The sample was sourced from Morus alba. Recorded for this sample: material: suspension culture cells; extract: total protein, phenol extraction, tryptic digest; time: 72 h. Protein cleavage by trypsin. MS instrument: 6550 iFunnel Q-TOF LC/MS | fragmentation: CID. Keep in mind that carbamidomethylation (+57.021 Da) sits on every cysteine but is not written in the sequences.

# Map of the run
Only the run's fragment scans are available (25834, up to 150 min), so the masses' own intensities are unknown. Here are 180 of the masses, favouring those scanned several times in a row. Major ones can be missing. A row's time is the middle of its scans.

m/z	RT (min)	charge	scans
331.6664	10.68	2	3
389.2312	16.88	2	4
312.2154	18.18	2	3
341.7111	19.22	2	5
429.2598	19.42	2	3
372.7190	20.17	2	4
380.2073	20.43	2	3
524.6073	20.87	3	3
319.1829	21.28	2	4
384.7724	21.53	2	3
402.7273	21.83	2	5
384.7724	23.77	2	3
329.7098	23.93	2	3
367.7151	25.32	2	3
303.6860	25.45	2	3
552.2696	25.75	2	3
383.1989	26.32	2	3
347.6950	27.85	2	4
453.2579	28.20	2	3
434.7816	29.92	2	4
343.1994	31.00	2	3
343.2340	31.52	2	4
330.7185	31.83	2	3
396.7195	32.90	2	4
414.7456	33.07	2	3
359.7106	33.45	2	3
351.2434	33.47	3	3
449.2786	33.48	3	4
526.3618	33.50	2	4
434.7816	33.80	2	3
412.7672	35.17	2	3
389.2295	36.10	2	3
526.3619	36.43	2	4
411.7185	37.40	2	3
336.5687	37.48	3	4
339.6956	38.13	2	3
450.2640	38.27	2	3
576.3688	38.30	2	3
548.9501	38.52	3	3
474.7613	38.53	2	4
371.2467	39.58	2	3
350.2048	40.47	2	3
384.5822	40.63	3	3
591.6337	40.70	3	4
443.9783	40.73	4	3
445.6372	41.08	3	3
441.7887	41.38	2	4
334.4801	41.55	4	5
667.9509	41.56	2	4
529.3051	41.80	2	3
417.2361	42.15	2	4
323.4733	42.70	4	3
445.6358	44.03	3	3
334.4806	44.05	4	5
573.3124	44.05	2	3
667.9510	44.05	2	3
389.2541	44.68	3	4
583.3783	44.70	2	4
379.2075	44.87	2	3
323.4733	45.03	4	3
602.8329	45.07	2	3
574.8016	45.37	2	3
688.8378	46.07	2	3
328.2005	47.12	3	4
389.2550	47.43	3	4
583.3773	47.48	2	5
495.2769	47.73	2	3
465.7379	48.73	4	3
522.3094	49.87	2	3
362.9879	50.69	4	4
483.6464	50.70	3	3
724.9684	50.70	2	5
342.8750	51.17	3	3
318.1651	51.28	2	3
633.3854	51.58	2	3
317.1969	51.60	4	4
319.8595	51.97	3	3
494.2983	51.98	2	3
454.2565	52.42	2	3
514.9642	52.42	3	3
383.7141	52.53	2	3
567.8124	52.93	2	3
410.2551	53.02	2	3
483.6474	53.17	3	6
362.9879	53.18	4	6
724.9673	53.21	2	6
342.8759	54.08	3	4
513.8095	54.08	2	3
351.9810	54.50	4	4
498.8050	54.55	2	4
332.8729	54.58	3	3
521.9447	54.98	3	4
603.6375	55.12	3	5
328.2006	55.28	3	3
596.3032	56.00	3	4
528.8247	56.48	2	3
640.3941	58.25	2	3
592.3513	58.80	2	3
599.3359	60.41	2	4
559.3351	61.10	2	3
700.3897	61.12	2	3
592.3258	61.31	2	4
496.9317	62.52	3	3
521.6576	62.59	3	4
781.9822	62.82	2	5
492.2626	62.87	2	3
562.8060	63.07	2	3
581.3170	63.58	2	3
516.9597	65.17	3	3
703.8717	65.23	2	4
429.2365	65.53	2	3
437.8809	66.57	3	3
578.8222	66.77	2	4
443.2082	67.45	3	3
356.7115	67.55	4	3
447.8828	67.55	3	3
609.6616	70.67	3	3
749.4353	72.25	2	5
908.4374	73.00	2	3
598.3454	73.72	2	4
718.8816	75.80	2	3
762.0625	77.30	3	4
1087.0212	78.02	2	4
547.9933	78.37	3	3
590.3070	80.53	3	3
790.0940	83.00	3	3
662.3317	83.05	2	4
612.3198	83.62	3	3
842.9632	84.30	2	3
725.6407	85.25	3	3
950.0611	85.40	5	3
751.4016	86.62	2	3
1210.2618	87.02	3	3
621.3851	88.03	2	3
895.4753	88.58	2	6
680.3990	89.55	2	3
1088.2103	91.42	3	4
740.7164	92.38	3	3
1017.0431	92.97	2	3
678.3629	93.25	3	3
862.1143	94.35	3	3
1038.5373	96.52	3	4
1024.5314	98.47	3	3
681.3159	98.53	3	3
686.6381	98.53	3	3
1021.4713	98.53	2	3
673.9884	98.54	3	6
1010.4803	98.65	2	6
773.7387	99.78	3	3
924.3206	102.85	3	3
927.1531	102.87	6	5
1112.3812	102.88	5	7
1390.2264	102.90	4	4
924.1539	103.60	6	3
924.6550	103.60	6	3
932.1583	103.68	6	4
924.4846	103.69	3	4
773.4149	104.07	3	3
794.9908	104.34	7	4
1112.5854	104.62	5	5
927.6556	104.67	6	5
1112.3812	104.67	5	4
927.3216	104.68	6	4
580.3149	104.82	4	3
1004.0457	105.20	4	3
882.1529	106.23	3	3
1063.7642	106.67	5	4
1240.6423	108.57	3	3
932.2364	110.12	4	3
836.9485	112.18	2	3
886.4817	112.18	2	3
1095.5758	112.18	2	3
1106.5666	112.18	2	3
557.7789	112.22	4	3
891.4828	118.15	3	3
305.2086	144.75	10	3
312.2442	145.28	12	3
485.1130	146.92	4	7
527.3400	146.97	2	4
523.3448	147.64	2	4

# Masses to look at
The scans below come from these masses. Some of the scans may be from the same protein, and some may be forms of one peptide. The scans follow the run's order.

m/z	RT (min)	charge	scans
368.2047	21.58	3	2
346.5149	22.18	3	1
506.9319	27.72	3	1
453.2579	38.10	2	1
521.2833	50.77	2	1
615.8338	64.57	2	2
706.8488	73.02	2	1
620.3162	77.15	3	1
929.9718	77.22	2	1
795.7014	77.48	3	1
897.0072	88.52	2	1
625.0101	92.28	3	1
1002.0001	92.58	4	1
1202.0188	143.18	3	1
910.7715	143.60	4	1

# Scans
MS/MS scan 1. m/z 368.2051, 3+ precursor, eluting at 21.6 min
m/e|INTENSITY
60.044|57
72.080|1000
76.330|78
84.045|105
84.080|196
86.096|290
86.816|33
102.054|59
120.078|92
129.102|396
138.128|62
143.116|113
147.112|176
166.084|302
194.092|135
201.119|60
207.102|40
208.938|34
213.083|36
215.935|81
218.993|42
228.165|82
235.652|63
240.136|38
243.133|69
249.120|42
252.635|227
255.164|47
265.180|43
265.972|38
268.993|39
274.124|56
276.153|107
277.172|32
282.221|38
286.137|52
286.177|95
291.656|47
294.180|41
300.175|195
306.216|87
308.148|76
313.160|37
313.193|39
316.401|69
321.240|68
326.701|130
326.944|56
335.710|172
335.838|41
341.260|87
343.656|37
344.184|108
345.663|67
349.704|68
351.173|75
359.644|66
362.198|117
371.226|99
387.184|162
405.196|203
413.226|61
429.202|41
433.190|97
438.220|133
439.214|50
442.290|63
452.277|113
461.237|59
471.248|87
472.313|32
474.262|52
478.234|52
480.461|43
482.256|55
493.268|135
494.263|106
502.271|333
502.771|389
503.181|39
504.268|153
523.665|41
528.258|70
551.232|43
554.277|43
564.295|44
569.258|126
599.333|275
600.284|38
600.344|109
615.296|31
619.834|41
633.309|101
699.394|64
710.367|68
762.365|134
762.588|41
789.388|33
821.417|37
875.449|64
Peak labels: 147.112 -> y1; 276.153 -> y2; 405.196 -> y3; 504.268 -> y4; 252.635 -> y4 2+; 633.309 -> y5; 762.365 -> y6; 875.449 -> y7; 438.220 -> y7 2+; 502.271 -> y8 2+; 341.260 -> b3; 235.652 -> b4 2+; 599.333 -> b5; 300.175 -> b5 2+; 349.704 -> b6 2+; 129.102 -> y1-H2O; 387.184 -> y3-H2O; 615.296 -> y5-H2O; 308.148 -> y5-H2O 2+; 493.268 -> y8-H2O 2+; 291.656 -> b5-NH3 2+; 362.198 -> prec-H2O 3+; 243.133 -> int IE; 371.226 -> int KIE; 72.080 -> imm(V); 84.045 -> imm(E-H2O); 84.080 -> imm(K-NH3); 86.096 -> imm(L/I); 102.054 -> imm(E); 502.771 -> y8 2+ isotope
Hits:
* VKIEEVEEK - almost certain
Source protein: CS domain-containing protein (L484_006823, W9RP37, Morus notabilis)

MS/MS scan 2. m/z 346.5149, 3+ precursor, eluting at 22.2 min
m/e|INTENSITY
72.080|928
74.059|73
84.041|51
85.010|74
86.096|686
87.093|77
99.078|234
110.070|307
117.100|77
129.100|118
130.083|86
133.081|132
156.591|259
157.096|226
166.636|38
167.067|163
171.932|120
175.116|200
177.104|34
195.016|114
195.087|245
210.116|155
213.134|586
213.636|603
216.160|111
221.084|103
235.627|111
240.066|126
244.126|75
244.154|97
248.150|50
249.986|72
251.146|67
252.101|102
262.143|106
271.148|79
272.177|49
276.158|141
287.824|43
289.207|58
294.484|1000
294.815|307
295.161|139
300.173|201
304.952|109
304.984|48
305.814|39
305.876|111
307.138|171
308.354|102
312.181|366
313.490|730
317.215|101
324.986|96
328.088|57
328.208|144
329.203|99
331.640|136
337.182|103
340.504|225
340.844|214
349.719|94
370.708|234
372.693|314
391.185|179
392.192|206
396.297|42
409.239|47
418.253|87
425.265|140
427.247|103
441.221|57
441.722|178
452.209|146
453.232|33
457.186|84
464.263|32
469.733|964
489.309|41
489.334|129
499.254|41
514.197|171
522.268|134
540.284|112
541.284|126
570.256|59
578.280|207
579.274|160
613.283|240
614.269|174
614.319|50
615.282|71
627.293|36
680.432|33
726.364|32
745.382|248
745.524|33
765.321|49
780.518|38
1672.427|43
Peak labels: 175.116 -> y1; 312.181 -> y2; 156.591 -> y2 2+; 425.265 -> y3; 213.134 -> y3 2+; 540.284 -> y4; 372.693 -> y6 2+; 441.221 -> y7 2+; 294.484 -> y7 3+; 469.733 -> y8 2+; 313.490 -> y8 3+; 157.096 -> b2; 613.283 -> b6; 307.138 -> b6 2+; 726.364 -> b7; 522.268 -> y4-H2O; 129.100 -> a2; 340.504 -> prec-H2O 3+; 340.844 -> prec-NH3 3+; 72.080 -> imm(V); 86.096 -> imm(L/I); 110.070 -> imm(H)
Hits:
* VGHGFDLHR - almost certain
Source protein: 2-C-methyl-D-erythritol 2,4-cyclodiphosphate synthase (L484_006708, W9SB94, Morus notabilis)

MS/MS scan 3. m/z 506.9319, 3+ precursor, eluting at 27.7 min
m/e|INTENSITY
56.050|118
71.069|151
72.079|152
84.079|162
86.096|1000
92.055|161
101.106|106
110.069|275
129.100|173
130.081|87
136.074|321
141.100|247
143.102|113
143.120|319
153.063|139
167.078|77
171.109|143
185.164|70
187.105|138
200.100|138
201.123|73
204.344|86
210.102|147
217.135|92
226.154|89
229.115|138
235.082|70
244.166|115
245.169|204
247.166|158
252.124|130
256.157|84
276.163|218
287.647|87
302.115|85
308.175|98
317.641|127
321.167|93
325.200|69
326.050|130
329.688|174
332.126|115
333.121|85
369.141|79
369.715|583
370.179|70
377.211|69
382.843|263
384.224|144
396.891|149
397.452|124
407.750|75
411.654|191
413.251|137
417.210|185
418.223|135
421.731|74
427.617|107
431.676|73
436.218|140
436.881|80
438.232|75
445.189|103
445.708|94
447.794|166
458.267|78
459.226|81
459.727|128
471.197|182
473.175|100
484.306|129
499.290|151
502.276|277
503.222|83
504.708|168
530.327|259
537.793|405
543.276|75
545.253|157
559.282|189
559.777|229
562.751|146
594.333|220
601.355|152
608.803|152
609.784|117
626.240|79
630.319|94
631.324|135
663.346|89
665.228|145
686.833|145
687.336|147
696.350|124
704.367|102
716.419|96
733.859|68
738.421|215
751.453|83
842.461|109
Peak labels: 530.327 -> y5; 601.355 -> y6; 738.421 -> y7; 369.715 -> y7 2+; 502.276 -> y9 2+; 537.793 -> y10 2+; 594.333 -> y11 2+; 704.367 -> y13 2+; 332.126 -> b3; 608.803 -> b11 2+; 686.833 -> b13 2+; 129.100 -> y1-H2O; 187.105 -> y2-NH3; 384.224 -> int QVVG; 72.079 -> imm(V); 86.096 -> imm(L/I); 101.106 -> imm(K); 110.069 -> imm(H); 136.074 -> imm(Y); 687.336 -> b13 2+ isotope
Hits:
* [Gln->pyro-Glu]-QGYIAHQHAQVVGK - almost certain
Source protein: Apoptosis-inducing factor-A-like protein (L484_012596, W9QTD4, Morus notabilis)

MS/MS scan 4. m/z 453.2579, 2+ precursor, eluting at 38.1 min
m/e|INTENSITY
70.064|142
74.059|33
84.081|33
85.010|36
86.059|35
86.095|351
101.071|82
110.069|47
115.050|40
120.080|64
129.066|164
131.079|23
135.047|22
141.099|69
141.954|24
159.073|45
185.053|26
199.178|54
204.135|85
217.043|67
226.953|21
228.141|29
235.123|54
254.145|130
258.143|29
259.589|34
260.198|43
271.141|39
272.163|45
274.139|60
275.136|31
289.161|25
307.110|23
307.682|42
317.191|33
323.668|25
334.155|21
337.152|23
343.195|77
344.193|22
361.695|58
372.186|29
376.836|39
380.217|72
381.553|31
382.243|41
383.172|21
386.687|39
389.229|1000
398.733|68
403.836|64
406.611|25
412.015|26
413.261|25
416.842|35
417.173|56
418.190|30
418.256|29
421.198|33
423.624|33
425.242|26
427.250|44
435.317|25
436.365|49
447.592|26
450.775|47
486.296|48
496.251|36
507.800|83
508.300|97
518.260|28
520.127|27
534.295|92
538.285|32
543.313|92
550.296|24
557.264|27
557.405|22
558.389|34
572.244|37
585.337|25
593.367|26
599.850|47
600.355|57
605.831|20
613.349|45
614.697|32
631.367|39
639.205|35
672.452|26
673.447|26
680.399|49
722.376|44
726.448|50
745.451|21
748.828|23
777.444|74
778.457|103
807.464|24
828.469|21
Peak labels: 260.198 -> y2; 593.367 -> y5; 680.399 -> y6; 389.229 -> y7 2+; 129.066 -> b2; 101.071 -> a2; 274.139 -> int SSV; 518.260 -> int PSSVF; 70.064 -> imm(P); 84.081 -> imm(K-NH3); 86.095 -> imm(L/I); 120.080 -> imm(F)
Hits:
* GAPSSVFIK - less likely
Source protein: 2-C-methyl-D-erythritol 2,4-cyclodiphosphate synthase (L484_006708, W9SB94, Morus notabilis), if the peptide is right

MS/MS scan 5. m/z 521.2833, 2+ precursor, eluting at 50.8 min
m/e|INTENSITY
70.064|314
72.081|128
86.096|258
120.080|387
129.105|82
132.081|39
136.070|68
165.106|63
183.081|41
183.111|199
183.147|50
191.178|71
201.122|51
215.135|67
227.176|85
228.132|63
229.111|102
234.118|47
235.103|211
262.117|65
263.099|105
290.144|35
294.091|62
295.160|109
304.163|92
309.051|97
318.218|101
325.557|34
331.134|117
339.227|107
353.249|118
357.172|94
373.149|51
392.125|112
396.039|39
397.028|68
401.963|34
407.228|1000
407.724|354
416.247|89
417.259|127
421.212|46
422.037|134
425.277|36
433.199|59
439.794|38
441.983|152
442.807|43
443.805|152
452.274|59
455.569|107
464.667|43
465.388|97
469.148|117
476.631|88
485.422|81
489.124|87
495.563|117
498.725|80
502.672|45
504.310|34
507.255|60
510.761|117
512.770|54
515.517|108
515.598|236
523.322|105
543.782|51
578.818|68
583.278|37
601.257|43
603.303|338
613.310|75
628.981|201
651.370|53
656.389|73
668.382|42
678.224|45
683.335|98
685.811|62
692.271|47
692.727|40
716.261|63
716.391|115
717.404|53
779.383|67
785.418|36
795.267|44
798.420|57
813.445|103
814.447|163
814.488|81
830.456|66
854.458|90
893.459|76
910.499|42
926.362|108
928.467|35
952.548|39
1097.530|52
Peak labels: 304.163 -> y2; 433.199 -> y3; 603.303 -> y5; 716.391 -> y6; 813.445 -> y7; 407.228 -> y7 2+; 928.467 -> y8; 201.122 -> a2; 512.770 -> prec-NH3 2+; 70.064 -> imm(P); 86.096 -> imm(L/I)
Hits:
* LDPLGLEER - highly likely
Source protein: 2-oxoglutarate dehydrogenase, mitochondrial (L484_025386, W9R2F3, Morus notabilis)

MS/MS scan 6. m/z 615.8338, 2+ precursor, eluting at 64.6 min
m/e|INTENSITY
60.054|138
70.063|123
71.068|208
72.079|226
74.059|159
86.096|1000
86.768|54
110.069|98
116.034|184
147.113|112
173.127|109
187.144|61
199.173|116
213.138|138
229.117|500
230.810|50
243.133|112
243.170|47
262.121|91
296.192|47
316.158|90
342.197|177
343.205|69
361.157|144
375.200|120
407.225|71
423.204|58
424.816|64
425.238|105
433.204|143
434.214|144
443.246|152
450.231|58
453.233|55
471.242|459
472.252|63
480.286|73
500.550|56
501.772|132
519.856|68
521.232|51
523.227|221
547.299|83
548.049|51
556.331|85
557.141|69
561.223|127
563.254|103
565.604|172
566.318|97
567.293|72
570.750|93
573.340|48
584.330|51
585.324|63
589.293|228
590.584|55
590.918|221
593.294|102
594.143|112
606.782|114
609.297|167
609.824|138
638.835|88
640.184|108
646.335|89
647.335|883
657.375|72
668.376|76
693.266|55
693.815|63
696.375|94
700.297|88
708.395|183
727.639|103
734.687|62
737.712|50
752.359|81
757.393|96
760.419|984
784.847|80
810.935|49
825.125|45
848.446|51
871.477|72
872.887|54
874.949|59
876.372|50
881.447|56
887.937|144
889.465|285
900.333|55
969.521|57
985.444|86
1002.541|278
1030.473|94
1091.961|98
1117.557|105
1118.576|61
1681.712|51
Peak labels: none
Hits: unknown

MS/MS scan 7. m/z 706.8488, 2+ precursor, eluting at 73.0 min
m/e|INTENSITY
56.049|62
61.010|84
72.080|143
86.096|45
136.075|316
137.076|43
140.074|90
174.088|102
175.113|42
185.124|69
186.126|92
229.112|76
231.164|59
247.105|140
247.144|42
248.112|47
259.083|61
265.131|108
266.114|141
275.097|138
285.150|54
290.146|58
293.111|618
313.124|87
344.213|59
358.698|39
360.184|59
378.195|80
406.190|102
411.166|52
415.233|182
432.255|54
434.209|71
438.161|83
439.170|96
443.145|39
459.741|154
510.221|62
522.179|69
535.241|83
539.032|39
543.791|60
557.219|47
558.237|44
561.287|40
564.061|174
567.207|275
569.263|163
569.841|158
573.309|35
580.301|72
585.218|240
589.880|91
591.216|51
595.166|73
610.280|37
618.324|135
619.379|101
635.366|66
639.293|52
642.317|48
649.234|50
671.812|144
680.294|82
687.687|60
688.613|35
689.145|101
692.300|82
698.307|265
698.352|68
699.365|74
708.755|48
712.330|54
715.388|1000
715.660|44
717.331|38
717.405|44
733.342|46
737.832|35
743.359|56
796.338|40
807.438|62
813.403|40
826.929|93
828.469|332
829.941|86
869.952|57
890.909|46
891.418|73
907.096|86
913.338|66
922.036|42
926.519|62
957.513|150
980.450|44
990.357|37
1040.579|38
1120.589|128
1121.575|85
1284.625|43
Peak labels: 432.255 -> y4; 618.324 -> y5; 715.388 -> y6; 828.469 -> y7; 957.513 -> y8; 1120.589 -> y9; 642.317 -> y10 2+; 293.111 -> b2; 585.218 -> b4; 698.307 -> b5; 415.233 -> y4-NH3; 698.352 -> y6-NH3; 438.161 -> b3-H2O; 567.207 -> b4-H2O; 680.294 -> b5-H2O; 557.219 -> a4; 569.263 -> int YYEI; 86.096 -> imm(L/I); 136.075 -> imm(Y)
Hits:
* EYYEIPWGSLR - almost certain
Source protein: Apoptosis-inducing factor-A-like protein (L484_012596, W9QTD4, Morus notabilis)

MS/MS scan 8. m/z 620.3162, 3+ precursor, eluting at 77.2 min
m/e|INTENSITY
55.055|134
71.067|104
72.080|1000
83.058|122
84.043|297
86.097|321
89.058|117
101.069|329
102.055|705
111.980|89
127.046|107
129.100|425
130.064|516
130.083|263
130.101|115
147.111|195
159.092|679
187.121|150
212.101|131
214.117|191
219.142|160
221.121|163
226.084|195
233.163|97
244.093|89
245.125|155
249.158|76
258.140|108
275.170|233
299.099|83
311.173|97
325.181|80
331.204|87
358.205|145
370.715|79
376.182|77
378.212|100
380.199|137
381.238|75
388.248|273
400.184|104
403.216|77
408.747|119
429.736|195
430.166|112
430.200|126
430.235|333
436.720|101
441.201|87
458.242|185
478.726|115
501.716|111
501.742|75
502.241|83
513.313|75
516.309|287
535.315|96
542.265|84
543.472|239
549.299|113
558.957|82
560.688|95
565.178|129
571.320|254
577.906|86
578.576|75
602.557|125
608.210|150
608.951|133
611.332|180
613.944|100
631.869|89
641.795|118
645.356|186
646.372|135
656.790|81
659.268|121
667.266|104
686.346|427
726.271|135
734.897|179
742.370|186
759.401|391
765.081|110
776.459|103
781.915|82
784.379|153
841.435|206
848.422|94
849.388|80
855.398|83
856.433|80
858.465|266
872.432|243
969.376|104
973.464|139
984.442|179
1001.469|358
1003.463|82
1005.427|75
Peak labels: 147.111 -> y1; 275.170 -> y2; 516.309 -> y4; 645.356 -> y5; 759.401 -> y6; 380.199 -> y6 2+; 858.465 -> y7; 429.736 -> y7 2+; 212.101 -> b2; 311.173 -> b3; 458.242 -> b4; 571.320 -> b5; 686.346 -> b6; 872.432 -> b7; 1001.469 -> b8; 129.100 -> y1-H2O; 258.140 -> y2-NH3; 742.370 -> y6-NH3; 841.435 -> y7-NH3; 855.398 -> b7-NH3; 984.442 -> b8-NH3; 72.080 -> imm(V); 84.043 -> imm(E-H2O); 86.097 -> imm(L/I); 101.069 -> imm(Q); 102.055 -> imm(E); 159.092 -> imm(W)
Hits:
* NPVFLDWEVNEQLQK - almost certain
Source protein: Complex III subunit II (a-MPP, Q948V5, Morus alba)

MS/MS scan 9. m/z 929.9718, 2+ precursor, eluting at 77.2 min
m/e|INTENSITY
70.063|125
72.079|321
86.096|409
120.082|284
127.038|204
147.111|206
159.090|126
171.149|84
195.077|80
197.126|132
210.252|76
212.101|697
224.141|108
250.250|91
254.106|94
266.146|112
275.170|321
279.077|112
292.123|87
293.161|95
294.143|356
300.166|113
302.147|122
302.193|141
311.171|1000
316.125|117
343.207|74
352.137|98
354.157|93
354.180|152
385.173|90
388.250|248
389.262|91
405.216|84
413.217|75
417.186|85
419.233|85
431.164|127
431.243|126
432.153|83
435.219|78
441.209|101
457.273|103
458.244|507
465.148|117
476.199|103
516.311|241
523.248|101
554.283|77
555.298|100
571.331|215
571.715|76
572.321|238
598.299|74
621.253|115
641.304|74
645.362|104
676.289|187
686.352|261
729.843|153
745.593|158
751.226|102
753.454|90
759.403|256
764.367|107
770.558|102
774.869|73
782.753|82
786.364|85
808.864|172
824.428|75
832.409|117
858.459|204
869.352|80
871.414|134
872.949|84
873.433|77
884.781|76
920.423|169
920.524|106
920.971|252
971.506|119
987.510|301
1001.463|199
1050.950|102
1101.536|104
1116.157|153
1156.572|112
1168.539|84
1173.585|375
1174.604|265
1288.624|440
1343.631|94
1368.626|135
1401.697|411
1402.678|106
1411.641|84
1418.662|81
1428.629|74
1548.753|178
The same neutral mass as scan 8, at another charge and at about the same time. Recurring here: scan 8's b6, b8, y1, y2, y4, y5, y6 and y7.
Peak labels: 147.111 -> y1; 275.170 -> y2; 388.250 -> y3; 516.311 -> y4; 645.362 -> y5; 759.403 -> y6; 858.459 -> y7; 987.510 -> y8; 1173.585 -> y9; 1288.624 -> y10; 1401.697 -> y11; 1548.753 -> y12; 824.428 -> y13 2+; 872.949 -> y14 2+; 212.101 -> b2; 311.171 -> b3; 458.244 -> b4; 571.331 -> b5; 686.352 -> b6; 1001.463 -> b8; 1343.631 -> b11; 1156.572 -> y9-NH3; 195.077 -> b2-NH3; 293.161 -> b3-H2O; 294.143 -> b3-NH3; 441.209 -> b4-NH3; 920.971 -> prec-H2O 2+; 197.126 -> int PV; 70.063 -> imm(P); 72.079 -> imm(V); 86.096 -> imm(L/I); 120.082 -> imm(F); 159.090 -> imm(W)
Hits:
* NPVFLDWEVNEQLQK - almost certain
Source protein: Complex III subunit II (a-MPP, Q948V5, Morus alba)

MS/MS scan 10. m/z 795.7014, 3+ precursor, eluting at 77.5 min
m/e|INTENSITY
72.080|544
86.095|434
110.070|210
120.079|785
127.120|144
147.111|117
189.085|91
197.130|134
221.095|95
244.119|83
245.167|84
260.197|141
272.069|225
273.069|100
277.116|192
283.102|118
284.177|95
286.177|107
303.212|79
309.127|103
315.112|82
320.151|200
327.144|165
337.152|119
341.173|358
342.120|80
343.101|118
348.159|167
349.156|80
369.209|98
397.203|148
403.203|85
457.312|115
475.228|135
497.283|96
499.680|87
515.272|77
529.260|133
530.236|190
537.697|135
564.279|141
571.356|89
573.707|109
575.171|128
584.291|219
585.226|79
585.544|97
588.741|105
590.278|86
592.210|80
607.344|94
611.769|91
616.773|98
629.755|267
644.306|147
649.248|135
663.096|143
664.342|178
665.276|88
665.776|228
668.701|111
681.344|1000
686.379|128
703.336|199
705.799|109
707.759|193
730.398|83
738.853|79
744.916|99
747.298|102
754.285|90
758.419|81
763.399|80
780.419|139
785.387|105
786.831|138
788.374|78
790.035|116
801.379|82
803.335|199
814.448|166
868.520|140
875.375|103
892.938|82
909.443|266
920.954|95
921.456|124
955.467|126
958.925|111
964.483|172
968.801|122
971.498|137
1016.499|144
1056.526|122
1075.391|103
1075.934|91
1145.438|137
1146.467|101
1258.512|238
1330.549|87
Peak labels: 147.111 -> y1; 284.177 -> y2; 584.291 -> y5; 681.344 -> y6; 341.173 -> y6 2+; 780.419 -> y7; 909.443 -> y8; 1056.526 -> y9; 564.279 -> y10 2+; 920.954 -> y17 2+; 964.483 -> y18 2+; 272.069 -> b2; 343.101 -> b3; 537.697 -> b10 2+; 1145.438 -> b11; 1258.512 -> b12; 629.755 -> b12 2+; 665.276 -> b13 2+; 803.335 -> b15 2+; 763.399 -> y7-NH3; 955.467 -> y18-H2O 2+; 315.112 -> a3; 790.035 -> prec-NH3 3+; 189.085 -> int ST; 277.116 -> int FE; 72.080 -> imm(V); 86.095 -> imm(L/I); 110.070 -> imm(H); 120.079 -> imm(F); 921.456 -> y17 2+ isotope
Hits:
* CQ[Ammonia-loss]ADSGSTHFALAFEVPGGWHK - more likely than not
Source protein: Complex III subunit II (a-MPP, Q948V5, Morus alba), if the peptide is right

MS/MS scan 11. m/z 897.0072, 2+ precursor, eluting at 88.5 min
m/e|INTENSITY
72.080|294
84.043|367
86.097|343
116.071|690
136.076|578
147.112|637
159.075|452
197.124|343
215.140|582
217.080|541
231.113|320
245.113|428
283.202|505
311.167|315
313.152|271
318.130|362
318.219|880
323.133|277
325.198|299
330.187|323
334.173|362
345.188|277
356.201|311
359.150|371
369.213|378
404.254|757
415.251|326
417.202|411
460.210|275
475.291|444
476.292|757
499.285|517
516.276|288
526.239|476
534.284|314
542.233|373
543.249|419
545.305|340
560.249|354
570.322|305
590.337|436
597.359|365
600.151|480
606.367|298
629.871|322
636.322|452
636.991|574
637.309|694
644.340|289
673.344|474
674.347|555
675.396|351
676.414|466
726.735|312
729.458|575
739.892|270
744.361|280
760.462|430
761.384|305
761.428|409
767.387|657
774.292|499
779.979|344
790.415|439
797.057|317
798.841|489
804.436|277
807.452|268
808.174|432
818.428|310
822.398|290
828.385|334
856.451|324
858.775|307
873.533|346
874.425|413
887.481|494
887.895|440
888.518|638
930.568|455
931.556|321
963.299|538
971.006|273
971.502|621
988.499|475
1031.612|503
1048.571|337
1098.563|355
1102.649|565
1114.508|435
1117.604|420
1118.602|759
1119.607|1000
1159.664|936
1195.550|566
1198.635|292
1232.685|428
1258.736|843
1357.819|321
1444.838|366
Peak labels: 147.112 -> y1; 760.462 -> y8; 873.533 -> y9; 930.568 -> y10; 1031.612 -> y11; 1102.649 -> y12; 1159.664 -> y13; 1258.736 -> y14; 629.871 -> y14 2+; 1357.819 -> y15; 1444.838 -> y16; 534.284 -> b5; 761.428 -> b8; 330.187 -> b3-H2O; 516.276 -> b5-H2O; 72.080 -> imm(V); 86.097 -> imm(L/I)
Hits:
* FSLSVVGATGLGLTATGLK as its M+1 isotope - highly likely
Source protein: Mitochondrial outer membrane protein porin 4 (L484_001184, W9T279, Morus notabilis)

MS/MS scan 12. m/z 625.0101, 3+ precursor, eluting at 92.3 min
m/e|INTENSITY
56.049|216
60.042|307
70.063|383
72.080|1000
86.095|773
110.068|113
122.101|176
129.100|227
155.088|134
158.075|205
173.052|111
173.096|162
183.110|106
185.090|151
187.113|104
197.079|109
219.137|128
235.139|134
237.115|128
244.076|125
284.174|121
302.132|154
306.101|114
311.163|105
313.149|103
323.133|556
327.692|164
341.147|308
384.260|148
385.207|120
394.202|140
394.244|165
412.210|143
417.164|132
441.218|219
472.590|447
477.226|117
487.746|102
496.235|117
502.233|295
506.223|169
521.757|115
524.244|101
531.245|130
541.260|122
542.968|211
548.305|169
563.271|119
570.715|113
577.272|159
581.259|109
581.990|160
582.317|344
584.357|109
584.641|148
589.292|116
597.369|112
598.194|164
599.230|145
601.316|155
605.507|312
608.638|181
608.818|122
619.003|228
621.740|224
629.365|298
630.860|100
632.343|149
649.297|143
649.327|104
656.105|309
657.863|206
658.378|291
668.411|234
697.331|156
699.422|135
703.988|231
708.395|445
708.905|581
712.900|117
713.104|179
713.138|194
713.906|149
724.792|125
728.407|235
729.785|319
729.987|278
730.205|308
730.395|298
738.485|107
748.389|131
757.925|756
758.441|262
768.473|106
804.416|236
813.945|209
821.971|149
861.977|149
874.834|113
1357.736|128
Peak labels: 284.174 -> y2; 597.369 -> y5; 668.411 -> y6; 629.365 -> y11 2+; 657.863 -> y12 2+; 708.395 -> y13 2+; 757.925 -> y14 2+; 821.971 -> y15 2+; 581.990 -> y16 3+; 341.147 -> b3-H2O; 541.260 -> b5-H2O; 619.003 -> prec-H2O 3+; 72.080 -> imm(V); 86.095 -> imm(L/I); 110.068 -> imm(H)
Hits:
* ETQVTGVYDLVAVLTHK - almost certain
Source protein: Ubiquitin carboxyl-terminal hydrolase (L484_008112, W9QFF5, Morus notabilis)

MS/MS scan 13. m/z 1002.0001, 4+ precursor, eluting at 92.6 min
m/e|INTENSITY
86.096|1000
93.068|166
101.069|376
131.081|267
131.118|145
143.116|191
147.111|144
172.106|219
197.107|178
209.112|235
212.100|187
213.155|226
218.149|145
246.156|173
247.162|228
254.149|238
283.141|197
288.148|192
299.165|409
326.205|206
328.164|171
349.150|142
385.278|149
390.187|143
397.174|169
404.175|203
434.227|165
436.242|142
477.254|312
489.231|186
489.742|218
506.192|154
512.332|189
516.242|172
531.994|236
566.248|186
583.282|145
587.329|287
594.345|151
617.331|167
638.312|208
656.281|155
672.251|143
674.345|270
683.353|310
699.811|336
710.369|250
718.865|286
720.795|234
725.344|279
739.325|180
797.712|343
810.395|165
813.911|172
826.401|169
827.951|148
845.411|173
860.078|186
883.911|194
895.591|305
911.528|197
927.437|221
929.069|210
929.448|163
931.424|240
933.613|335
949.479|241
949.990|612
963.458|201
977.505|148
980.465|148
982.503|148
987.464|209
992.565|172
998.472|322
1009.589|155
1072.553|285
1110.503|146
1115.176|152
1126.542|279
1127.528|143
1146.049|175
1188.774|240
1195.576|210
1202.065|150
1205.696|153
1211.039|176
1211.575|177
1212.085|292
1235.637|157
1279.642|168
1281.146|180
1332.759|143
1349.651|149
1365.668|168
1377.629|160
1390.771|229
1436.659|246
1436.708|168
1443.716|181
Peak labels: 147.111 -> y1; 218.149 -> y2; 638.312 -> y6; 725.344 -> y7; 826.401 -> y8; 927.437 -> y9; 998.472 -> y10; 1126.542 -> y11; 1443.716 -> y14; 583.282 -> b10 2+; 1365.668 -> b12; 683.353 -> b12 2+; 1436.708 -> b13; 718.865 -> b13 2+; 949.479 -> b17 2+; 1195.576 -> b21 2+; 980.465 -> y10-H2O; 963.458 -> y19-NH3 2+; 1202.065 -> y23-NH3 2+; 674.345 -> b12-H2O 2+; 349.150 -> int FSN; 86.096 -> imm(L/I); 101.069 -> imm(Q)
Hits:
* VLNNHPQFQSISAFSNIYNNTGIFGIQATTSSDFAAK as its M+2 isotope - highly likely
Source protein: Complex III subunit II (a-MPP, Q948V5, Morus alba)

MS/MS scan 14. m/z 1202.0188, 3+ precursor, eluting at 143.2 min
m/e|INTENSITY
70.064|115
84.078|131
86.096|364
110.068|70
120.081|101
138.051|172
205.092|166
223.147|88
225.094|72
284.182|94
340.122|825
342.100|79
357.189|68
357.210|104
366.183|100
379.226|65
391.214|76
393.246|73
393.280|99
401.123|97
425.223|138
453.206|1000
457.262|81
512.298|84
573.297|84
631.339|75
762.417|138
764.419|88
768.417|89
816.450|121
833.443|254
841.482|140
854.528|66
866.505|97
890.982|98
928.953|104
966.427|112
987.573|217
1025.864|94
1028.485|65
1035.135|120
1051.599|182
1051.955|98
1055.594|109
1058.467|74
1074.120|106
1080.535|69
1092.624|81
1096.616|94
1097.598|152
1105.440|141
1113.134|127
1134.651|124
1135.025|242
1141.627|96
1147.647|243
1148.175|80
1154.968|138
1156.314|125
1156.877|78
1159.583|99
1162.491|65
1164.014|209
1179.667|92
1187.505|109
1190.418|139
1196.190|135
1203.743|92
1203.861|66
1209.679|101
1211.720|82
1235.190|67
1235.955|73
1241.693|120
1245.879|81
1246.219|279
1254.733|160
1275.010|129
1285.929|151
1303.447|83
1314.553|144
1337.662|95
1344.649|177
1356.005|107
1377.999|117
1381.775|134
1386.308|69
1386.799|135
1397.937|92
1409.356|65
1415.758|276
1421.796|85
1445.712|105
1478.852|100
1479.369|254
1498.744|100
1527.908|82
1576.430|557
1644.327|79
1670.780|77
Peak labels: 1096.616 -> y11; 1209.679 -> y12; 1381.775 -> y14; 816.450 -> y16 2+; 1074.120 -> y21 2+; 1386.308 -> y27 2+; 1421.796 -> y28 2+; 1527.908 -> y30 2+; 1576.430 -> y31 2+; 340.122 -> b3; 453.206 -> b4; 762.417 -> b7; 833.443 -> b8; 1055.594 -> b20 2+; 1147.647 -> b22 2+; 1254.733 -> b24 2+; 70.064 -> imm(P); 86.096 -> imm(L/I); 120.081 -> imm(F); 1386.799 -> y27 2+ isotope
Hits:
* DSHIPVLAPLPIGFAVFVVHLATIPITGTGINPAR - highly likely
Source protein: Aquaporin PIP2-7 (L484_008370, W9RXC2, Morus notabilis)

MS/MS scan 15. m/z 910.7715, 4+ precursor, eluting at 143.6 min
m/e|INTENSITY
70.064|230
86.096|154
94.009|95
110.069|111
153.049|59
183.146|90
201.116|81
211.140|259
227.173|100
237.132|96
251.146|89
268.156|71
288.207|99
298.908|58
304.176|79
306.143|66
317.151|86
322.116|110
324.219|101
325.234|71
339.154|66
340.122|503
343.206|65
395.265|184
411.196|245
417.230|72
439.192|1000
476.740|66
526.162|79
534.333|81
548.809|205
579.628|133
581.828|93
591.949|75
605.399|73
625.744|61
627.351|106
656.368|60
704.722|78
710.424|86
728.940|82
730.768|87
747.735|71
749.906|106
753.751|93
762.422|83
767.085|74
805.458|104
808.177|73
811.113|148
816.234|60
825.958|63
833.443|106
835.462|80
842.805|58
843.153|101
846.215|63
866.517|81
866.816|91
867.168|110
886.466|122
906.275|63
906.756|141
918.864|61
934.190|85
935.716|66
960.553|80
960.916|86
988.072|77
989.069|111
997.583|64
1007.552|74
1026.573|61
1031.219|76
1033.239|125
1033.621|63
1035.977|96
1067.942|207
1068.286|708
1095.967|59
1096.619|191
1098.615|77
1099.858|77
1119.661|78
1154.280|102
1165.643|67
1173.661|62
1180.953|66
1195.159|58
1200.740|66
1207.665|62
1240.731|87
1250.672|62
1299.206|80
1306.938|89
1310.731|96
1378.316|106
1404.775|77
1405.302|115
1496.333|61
Peak labels: none
Hits: not identified

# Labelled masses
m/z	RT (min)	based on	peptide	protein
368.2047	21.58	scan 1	VKIEEVEEK	CS domain-containing protein (W9RP37)
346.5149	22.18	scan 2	VGHGFDLHR	2-C-methyl-D-erythritol 2,4-cyclodiphosphate synthase (W9SB94)
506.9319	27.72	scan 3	[Gln->pyro-Glu]-QGYIAHQHAQVVGK	Apoptosis-inducing factor-A-like protein (W9QTD4)
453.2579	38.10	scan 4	GAPSSVFIK (only a guess)	2-C-methyl-D-erythritol 2,4-cyclodiphosphate synthase (W9SB94), if the peptide is right
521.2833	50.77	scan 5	LDPLGLEER	2-oxoglutarate dehydrogenase, mitochondrial (W9R2F3)
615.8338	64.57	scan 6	unassigned	-
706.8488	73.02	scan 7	EYYEIPWGSLR	Apoptosis-inducing factor-A-like protein (W9QTD4)
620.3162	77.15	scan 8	NPVFLDWEVNEQLQK	a-MPP
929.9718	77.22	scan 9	NPVFLDWEVNEQLQK	a-MPP
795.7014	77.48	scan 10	CQ[Ammonia-loss]ADSGSTHFALAFEVPGGWHK (uncertain)	a-MPP, if the peptide is right
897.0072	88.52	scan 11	FSLSVVGATGLGLTATGLK as its M+1 isotope	Mitochondrial outer membrane protein porin 4 (W9T279)
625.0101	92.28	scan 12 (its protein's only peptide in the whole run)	ETQVTGVYDLVAVLTHK	Ubiquitin carboxyl-terminal hydrolase (W9QFF5) (rests on one peptide)
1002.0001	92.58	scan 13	VLNNHPQFQSISAFSNIYNNTGIFGIQATTSSDFAAK as its M+2 isotope	a-MPP
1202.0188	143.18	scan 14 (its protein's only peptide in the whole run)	DSHIPVLAPLPIGFAVFVVHLATIPITGTGINPAR	Aquaporin PIP2-7 (W9RXC2) (rests on one peptide)
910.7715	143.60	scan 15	unassigned	-

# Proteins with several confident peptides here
- Scans 3 and 7: 2 peptides of Apoptosis-inducing factor-A-like protein (L484_012596, W9QTD4, Morus notabilis). These scans cover residues 40-50 and 276-289 of its 317 residues.
- Scans 8, 9 and 13: 2 peptides of Complex III subunit II (a-MPP, Q948V5, Morus alba). These scans cover residues 179-193 and 358-394 of its 506 residues. Scan 10 may belong here too.